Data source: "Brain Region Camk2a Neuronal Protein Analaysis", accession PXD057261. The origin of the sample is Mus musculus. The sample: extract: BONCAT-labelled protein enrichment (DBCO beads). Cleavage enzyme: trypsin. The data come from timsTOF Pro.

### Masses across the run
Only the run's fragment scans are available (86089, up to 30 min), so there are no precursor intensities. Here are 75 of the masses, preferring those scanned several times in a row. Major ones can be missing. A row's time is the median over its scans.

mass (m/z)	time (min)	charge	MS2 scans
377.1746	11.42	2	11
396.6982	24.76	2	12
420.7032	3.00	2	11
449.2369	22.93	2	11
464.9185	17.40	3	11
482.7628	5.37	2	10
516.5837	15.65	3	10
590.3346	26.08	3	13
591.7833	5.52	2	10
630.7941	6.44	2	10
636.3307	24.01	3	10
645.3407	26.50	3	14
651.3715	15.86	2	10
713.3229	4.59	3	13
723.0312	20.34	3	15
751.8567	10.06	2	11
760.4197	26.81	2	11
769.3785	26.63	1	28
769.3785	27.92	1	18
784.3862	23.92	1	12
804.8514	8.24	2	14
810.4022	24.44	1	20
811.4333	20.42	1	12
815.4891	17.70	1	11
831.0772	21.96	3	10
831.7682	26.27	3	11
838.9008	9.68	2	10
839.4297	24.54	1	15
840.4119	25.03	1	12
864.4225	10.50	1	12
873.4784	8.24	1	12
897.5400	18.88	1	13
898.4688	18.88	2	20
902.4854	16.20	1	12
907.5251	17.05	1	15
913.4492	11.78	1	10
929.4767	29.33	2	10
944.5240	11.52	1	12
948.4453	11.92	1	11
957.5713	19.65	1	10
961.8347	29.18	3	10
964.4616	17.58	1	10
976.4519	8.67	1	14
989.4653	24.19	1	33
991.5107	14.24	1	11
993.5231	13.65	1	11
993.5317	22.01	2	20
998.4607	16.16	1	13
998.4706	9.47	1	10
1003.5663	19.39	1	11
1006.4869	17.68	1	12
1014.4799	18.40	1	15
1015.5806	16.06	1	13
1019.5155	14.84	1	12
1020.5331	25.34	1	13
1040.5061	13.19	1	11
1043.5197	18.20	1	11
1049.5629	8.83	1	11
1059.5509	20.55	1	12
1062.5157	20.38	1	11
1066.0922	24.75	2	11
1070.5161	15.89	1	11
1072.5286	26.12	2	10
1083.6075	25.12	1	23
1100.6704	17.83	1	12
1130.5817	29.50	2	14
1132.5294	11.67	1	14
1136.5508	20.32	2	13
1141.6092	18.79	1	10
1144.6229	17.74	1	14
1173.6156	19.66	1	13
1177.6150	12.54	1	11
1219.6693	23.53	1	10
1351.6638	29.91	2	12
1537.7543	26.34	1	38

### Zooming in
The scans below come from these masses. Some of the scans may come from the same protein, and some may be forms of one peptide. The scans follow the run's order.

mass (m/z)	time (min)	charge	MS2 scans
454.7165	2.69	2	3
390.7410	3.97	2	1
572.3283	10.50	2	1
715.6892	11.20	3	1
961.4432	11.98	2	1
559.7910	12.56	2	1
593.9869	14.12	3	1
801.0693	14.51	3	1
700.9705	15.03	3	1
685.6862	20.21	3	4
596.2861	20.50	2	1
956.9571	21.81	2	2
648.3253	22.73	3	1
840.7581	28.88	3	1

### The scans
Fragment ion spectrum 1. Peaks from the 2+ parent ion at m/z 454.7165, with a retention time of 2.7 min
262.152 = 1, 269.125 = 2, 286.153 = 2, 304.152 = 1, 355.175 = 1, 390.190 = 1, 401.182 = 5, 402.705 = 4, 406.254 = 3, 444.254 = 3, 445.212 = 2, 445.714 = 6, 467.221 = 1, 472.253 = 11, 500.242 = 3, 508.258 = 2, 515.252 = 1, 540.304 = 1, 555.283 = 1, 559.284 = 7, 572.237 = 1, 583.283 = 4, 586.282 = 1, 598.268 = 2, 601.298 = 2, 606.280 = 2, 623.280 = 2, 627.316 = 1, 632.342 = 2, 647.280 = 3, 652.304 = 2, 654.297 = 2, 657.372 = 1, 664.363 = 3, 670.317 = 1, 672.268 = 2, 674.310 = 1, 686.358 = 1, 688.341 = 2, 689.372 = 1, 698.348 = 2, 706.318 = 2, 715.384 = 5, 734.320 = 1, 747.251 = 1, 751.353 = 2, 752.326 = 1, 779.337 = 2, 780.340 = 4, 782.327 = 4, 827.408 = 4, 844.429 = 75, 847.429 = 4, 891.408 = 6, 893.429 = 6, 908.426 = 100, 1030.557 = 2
Putative peptide: ERDVM[+15.9949]SR [0.90]
Source protein: 3-phosphoinositide-dependent protein kinase 1 (Pdpk1, Q9Z2A0)
Matched peaks: y2 (262.152), b2-NH3 (269.125), b2 (286.153), y6 2+ (390.190), b3 (401.182), prec-H2O 2+ (445.714), a4 (472.253), b4 (500.242), y4 (508.258), y5-CH4SO (559.284), b5-CH4SO (583.283), y5 (623.280), b5 (647.280), b6-CH4SO (670.317), a6 (706.318), y6-CH4SO (715.384), b6 (734.320), prec (908.426)

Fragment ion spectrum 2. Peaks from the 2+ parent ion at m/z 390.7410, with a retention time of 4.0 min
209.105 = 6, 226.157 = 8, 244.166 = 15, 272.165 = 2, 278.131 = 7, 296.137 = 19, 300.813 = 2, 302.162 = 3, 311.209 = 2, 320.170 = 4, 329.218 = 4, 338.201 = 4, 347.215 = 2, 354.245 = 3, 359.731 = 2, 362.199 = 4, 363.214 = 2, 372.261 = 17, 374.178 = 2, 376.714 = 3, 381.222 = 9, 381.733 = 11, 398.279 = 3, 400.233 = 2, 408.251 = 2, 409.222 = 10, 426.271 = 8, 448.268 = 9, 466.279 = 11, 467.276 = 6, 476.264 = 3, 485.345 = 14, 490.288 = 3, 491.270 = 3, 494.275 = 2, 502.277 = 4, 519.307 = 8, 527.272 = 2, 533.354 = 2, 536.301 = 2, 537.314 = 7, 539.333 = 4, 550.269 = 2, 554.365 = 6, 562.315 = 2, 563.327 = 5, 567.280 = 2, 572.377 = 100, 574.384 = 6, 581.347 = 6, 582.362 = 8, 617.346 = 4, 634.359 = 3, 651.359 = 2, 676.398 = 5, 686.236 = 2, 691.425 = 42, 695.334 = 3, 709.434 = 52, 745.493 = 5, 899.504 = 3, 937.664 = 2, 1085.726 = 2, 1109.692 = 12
Putative peptide: AHSLKPK [0.99]
Source protein: MAP kinase-activating death domain protein (Madd, Q80U28)
Matched peaks: b2 (209.105), y2-H2O (226.157), y2 (244.166), b3 (296.137), internal SLK-H2O (311.209), internal SLK (329.218), y3 (372.261), a4 (381.222), prec-H2O 2+ (381.733), b4 (409.222), internal SLKP (426.271), internal HSLK (466.279), y4 (485.345), b5-H2O (519.307), b5 (537.314), y5-H2O (554.365), y5 (572.377), b6-NH3 (617.346), b6 (634.359), y6-H2O (691.425), y6 (709.434)

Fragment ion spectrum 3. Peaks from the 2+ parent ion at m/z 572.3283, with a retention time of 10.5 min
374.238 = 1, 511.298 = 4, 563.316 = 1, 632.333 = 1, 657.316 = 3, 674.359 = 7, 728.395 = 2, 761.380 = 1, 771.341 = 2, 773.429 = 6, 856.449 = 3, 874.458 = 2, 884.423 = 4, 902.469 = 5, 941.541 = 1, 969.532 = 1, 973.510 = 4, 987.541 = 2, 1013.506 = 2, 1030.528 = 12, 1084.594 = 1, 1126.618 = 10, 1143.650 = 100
Putative peptide: RLLESEQLR [0.90]
Source protein: MAP kinase-activating death domain protein (Madd, Q80U28)
Matched peaks: prec-H2O 2+ (563.316), y5 (632.333), b6 (728.395), y6 (761.380), b7 (856.449), y7 (874.458), a8 (941.541), b8 (969.532), y8 (987.541), prec (1143.650)
Further peaks fit a co-eluting peptide: IGAEVYHNLK (2+), giving y3 (374.238), y4 (511.298), y5 (674.359), y6 (773.429), b8 (884.423), y7 (902.469), y8 (973.510), y9 (1030.528)

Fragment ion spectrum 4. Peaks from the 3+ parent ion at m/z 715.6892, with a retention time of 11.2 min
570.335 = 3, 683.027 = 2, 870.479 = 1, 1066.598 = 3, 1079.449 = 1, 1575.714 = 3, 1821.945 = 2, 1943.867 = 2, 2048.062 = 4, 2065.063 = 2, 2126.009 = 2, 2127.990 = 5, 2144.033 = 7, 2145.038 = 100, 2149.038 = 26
Putative peptide: RS[+79.9663]PTENVNTPVGKDPGLAGR [0.50]
Source protein: MAP kinase-activating death domain protein (Madd, Q80U28), if the peptide is right
Matched peaks: y6 (570.335), prec-H3PO4 3+ (683.027), y9 (870.479), y11 (1066.598), b9 (1079.449), b14 (1575.714), y18 (1821.945), prec (2145.038)

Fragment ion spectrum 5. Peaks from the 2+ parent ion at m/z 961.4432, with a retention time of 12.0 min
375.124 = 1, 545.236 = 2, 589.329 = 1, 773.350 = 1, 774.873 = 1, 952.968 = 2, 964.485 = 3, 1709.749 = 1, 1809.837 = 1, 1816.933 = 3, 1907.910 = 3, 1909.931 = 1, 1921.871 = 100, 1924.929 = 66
Putative peptide: VDC[+57.0215]AVLDC[+57.0215]EDGVAENKK [0.60]
Source protein: Citramalyl-CoA lyase, mitochondrial (Clybl, Q8R4N0), if the peptide is right
Matched peaks: b5 (545.236), y5 (589.329), b7 (773.350), prec (1921.871)

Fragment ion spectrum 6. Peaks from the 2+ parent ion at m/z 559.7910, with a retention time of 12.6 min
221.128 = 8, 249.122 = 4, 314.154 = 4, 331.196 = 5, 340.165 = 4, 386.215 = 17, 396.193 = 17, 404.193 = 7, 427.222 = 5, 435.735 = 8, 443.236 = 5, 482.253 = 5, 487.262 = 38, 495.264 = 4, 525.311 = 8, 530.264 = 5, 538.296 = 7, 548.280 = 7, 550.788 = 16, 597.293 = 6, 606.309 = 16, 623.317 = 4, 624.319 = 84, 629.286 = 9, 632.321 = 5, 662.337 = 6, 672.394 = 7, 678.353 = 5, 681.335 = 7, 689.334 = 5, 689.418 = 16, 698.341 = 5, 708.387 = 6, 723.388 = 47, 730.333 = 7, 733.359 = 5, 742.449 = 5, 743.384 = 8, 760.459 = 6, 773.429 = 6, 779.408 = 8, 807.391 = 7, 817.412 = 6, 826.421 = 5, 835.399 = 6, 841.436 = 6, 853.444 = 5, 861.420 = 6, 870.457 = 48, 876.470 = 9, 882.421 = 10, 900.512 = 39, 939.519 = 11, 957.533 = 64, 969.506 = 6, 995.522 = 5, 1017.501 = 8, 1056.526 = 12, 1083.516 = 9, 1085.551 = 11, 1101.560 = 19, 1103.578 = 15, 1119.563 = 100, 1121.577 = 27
Putative peptide: TFFVHTPNR [0.99]
Source protein: 3-phosphoinositide-dependent protein kinase 1 (Pdpk1, Q9Z2A0)
Matched peaks: a2 (221.128), b2 (249.122), y3 (386.215), b3 (396.193), y7-NH3 2+ (427.222), y7 2+ (435.735), y4 (487.262), b4 (495.264), prec-H2O 2+ (550.788), y5-H2O (606.309), y5 (624.319), b5 (632.321), y6 (723.388), b6 (733.359), y7-NH3 (853.444), y7 (870.457)

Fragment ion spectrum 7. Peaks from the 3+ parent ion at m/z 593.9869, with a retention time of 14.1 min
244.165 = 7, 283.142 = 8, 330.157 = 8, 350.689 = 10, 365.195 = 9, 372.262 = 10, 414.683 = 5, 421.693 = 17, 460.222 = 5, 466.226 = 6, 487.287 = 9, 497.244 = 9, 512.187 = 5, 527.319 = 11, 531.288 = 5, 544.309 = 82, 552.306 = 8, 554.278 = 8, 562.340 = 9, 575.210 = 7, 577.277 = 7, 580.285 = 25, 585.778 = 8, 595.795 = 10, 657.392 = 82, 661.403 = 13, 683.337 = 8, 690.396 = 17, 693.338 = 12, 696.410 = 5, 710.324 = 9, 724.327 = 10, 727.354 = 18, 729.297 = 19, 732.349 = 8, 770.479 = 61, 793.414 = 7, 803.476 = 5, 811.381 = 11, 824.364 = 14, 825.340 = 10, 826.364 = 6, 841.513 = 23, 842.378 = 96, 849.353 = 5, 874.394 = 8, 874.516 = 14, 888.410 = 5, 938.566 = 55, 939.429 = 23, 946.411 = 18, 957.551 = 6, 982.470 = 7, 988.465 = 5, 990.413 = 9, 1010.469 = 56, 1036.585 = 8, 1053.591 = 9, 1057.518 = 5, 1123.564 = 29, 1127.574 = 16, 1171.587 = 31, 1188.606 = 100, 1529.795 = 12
Putative peptide: IHNNTFDPALIGDKPK [0.99]
Source protein: MAP kinase-activating death domain protein (Madd, Q80U28)
Matched peaks: y2 (244.165), b3 (365.195), y3 (372.262), b7 2+ (421.693), y4 (487.287), y5 (544.309), b5 (580.285), y6 (657.392), b6-NH3 (710.324), b6 (727.354), y7 (770.479), b7-H2O (824.364), y8 (841.513), b7 (842.378), y9 (938.566), b8 (939.429), a9 (982.470), b9 (1010.469), y10 (1053.591), y14 (1529.795)

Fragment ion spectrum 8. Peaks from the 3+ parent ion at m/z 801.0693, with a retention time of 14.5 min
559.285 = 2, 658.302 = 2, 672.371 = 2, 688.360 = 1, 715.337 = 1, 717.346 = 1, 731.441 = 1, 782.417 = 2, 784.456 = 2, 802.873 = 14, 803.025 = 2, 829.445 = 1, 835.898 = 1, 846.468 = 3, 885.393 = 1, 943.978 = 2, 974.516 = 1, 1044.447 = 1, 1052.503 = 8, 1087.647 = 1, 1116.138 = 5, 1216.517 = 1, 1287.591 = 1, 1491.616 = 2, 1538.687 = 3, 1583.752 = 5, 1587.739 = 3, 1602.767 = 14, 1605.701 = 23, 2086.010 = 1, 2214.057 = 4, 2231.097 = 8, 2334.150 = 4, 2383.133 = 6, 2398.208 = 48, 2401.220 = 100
Putative peptide: AVQSEDDARQDVIQDVEISRK [0.90]
Source protein: MAP kinase-activating death domain protein (Madd, Q80U28)
Matched peaks: y6 (731.441), y7-NH3 (829.445), b15 2+ (835.898), y7 (846.468), y16 2+ (943.978), y8 (974.516), b14-NH3 (1538.687), y18-NH3 (2086.010), y19-NH3 (2214.057), y19 (2231.097)

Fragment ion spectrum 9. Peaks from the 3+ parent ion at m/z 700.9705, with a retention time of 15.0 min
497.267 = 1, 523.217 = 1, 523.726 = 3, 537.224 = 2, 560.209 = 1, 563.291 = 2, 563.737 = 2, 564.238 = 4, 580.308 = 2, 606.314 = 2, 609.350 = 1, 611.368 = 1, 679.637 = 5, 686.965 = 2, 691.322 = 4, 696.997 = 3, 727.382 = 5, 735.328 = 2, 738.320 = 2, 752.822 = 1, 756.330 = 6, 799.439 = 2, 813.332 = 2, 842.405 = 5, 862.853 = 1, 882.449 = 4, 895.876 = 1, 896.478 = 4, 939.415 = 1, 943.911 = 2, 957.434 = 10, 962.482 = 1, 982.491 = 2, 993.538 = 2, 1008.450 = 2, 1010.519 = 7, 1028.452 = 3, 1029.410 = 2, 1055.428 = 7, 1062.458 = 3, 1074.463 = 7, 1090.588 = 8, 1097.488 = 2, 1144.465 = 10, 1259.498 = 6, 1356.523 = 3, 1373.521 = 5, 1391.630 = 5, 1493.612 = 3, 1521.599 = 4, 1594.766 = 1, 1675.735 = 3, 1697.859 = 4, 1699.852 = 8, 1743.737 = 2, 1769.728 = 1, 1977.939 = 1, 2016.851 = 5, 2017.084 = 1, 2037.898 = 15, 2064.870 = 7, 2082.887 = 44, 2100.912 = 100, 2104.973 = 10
Putative peptide: not identified

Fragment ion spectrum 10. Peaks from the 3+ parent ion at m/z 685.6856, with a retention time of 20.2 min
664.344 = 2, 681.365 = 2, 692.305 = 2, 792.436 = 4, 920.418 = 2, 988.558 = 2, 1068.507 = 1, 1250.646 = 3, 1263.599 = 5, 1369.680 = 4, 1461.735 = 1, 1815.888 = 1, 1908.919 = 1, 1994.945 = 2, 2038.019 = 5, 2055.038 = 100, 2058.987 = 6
Putative peptide: [-17.0265]-QRPEGIKPVFDLGETEEK [0.90]
Source protein: MAP kinase-activating death domain protein (Madd, Q80U28)
Matched peaks: b6 (664.344), y6 (692.305), b7 (792.436), y8 (920.418), b9 (988.558), b11 (1250.646), y11 (1263.599), b17 (1908.919), prec (2055.038)

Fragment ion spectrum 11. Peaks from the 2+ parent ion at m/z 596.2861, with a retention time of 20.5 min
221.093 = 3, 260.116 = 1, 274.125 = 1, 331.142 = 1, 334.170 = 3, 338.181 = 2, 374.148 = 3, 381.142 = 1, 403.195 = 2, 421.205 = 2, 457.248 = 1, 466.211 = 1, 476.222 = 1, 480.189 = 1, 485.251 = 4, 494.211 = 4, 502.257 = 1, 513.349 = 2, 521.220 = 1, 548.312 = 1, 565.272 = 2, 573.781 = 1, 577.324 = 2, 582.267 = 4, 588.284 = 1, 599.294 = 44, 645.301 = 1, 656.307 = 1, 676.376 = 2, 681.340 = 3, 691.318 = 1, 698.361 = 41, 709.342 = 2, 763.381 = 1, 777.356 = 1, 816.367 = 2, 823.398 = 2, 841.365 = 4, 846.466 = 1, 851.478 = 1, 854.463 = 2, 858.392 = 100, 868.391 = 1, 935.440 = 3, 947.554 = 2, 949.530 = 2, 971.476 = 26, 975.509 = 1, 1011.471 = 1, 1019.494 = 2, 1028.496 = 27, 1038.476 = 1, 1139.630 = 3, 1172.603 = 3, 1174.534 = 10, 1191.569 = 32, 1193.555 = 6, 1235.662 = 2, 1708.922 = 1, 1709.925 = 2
Putative peptide: YGIC[+57.0215]VNFYR [0.99]
Source protein: MAP kinase-activating death domain protein (Madd, Q80U28)
Matched peaks: b2 (221.093), internal GIC[+57.0215] (331.142), y2 (338.181), internal C[+57.0215]VN (374.148), a4 (466.211), y3 (485.251), b4 (494.211), internal C[+57.0215]VNF (521.220), y4-NH3 (582.267), y4 (599.294), y5-NH3 (681.340), y5 (698.361), y6-NH3 (841.365), y6 (858.392), y7 (971.476), y8-NH3 (1011.471), y8 (1028.496)

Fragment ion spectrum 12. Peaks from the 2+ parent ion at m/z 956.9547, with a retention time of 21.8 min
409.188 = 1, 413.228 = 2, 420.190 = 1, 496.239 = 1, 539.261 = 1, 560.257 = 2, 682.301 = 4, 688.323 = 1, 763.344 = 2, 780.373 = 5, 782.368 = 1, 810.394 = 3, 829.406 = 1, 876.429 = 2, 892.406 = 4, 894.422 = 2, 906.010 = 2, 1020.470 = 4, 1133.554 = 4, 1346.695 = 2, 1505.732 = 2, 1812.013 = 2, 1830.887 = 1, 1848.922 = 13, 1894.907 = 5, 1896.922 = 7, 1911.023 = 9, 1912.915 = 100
Putative peptide: FFNSANVLQGFQM[+15.9949]HTR [0.90]
Source protein: MAP kinase-activating death domain protein (Madd, Q80U28)
Matched peaks: b3 (409.188), y3 (413.228), y4 (560.257), y5 (688.323), b7-NH3 (763.344), b7 (780.373), b8-NH3 (876.429), y7 (892.406), y8 (1020.470), y9 (1133.554), prec (1912.915)

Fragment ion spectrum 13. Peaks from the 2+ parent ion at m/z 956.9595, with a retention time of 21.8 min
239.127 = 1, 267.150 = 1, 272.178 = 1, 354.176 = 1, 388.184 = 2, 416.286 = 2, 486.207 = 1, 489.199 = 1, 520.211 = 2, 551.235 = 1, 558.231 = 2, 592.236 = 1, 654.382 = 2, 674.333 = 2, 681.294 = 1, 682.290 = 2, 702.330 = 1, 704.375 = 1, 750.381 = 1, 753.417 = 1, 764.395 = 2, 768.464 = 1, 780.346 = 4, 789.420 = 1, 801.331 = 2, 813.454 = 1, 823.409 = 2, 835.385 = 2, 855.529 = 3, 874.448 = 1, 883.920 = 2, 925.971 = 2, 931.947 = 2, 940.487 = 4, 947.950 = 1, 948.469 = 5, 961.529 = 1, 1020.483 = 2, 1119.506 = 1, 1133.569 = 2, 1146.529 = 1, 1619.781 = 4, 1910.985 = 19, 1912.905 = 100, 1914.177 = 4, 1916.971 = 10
Putative peptide: FFNSANVLQGFQM[+15.9949]HTR [0.90]
Source protein: MAP kinase-activating death domain protein (Madd, Q80U28)
Matched peaks: a2 (267.150), b6 (681.294), y6 (835.385), prec-H2O 2+ (947.950), y8 (1020.483), y9 (1133.569), prec (1912.905)

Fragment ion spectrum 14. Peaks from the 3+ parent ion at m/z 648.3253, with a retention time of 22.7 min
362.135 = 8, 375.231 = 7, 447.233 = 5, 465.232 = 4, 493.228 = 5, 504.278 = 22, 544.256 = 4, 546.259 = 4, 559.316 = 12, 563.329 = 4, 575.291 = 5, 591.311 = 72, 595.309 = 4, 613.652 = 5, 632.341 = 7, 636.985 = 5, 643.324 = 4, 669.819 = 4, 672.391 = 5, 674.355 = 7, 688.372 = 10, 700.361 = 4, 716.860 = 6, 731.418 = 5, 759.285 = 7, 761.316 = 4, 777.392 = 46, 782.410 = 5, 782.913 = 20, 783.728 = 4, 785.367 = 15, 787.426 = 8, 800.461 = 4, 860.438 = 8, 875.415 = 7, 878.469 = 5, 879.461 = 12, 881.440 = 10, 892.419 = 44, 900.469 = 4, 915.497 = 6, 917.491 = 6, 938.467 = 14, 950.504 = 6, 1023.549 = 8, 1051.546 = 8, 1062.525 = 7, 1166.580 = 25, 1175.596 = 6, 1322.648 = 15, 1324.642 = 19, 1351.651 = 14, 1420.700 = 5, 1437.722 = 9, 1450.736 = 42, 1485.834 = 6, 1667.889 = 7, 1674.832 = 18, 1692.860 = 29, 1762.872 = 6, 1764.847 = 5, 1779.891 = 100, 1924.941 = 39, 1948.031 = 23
Putative peptide: YSEIKPYGLDWSELSR [0.99]
Source protein: Astrotactin-1 (Astn1, Q61137)
Matched peaks: b3-H2O (362.135), y3 (375.231), a4 (465.232), b4 (493.228), y4 (504.278), internal PYGLD (546.259), y5 (591.311), b6-H2O (700.361), y12-H2O 2+ (716.860), y6 (777.392), y13 2+ (782.410), b7 (881.440), y7 (892.419), b8 (938.467), a9 (1023.549), b9 (1051.546), y9 (1062.525), b10 (1166.580), y11 (1322.648), y12 (1450.736), y14-H2O (1674.832), y14 (1692.860), y15-NH3 (1762.872), y15 (1779.891)

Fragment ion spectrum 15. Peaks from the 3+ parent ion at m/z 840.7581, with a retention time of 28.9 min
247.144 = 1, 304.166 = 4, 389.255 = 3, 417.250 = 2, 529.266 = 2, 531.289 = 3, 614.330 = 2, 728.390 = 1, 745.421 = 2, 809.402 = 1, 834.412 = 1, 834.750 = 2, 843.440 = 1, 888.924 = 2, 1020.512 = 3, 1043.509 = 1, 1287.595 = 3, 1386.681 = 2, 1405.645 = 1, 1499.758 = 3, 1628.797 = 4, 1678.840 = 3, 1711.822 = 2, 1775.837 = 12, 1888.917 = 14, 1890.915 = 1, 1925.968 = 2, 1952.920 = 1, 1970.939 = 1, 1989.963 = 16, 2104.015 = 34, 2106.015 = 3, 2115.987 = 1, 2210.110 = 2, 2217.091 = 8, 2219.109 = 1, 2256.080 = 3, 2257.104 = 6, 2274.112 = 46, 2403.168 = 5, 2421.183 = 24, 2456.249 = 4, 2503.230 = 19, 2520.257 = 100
Putative peptide: VFGLNTLM[+15.9949]EIVTEAGPGSGEGNRR [0.99]
Source protein: MAP kinase-activating death domain protein (Madd, Q80U28)
Matched peaks: b2 (247.144), b3 (304.166), a4 (389.255), b4 (417.250), y11 2+ (529.266), b5 (531.289), b6-H2O (614.330), b7-NH3 (728.390), b7 (745.421), prec-H2O 3+ (834.750), y20-H2O 2+ (1043.509), y13 (1287.595), y14 (1386.681), y15 (1499.758), y16 (1628.797), y17 (1775.837), y18 (1888.917), y19-CH4SO (1925.968), y19 (1989.963), y20 (2104.015), y22-CH4SO (2210.110), y21 (2217.091), y22-H2O (2256.080), y22-NH3 (2257.104), y22 (2274.112), y23-H2O (2403.168), y23 (2421.183), prec (2520.257)

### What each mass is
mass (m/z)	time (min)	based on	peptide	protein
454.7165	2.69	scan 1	ERDVM[+15.9949]SR	Pdpk1
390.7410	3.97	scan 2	AHSLKPK	Madd
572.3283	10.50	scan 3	RLLESEQLR	Madd
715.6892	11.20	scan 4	RS[+79.9663]PTENVNTPVGKDPGLAGR (uncertain)	Madd, if the peptide is right
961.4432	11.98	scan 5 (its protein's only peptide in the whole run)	VDC[+57.0215]AVLDC[+57.0215]EDGVAENKK (uncertain)	Clybl, if the peptide is right (rests on one peptide)
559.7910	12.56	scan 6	TFFVHTPNR	Pdpk1
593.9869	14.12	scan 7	IHNNTFDPALIGDKPK	Madd
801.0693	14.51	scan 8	AVQSEDDARQDVIQDVEISRK	Madd
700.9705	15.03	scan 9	not assigned	-
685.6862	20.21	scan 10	[-17.0265]-QRPEGIKPVFDLGETEEK	Madd
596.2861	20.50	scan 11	YGIC[+57.0215]VNFYR	Madd
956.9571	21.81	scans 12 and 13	FFNSANVLQGFQM[+15.9949]HTR	Madd
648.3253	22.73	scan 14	YSEIKPYGLDWSELSR	Astn1
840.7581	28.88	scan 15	VFGLNTLM[+15.9949]EIVTEAGPGSGEGNRR	Madd

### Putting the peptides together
- Scans 1 and 6: 2 peptides of 3-phosphoinositide-dependent protein kinase 1 (Pdpk1, Q9Z2A0). These scans cover residues 133-139 and 516-524 of its 559 residues.
- Scans 2, 3, 7, 8, 10, 11, 12, 13 and 15: 8 peptides of MAP kinase-activating death domain protein (Madd, Q80U28). These scans cover residues 90-98, 495-510, 565-580, 884-907, 967-975, 985-1005, 1137-1154 and 1254-1260 of its 1577 residues. Scan 4 may belong here too.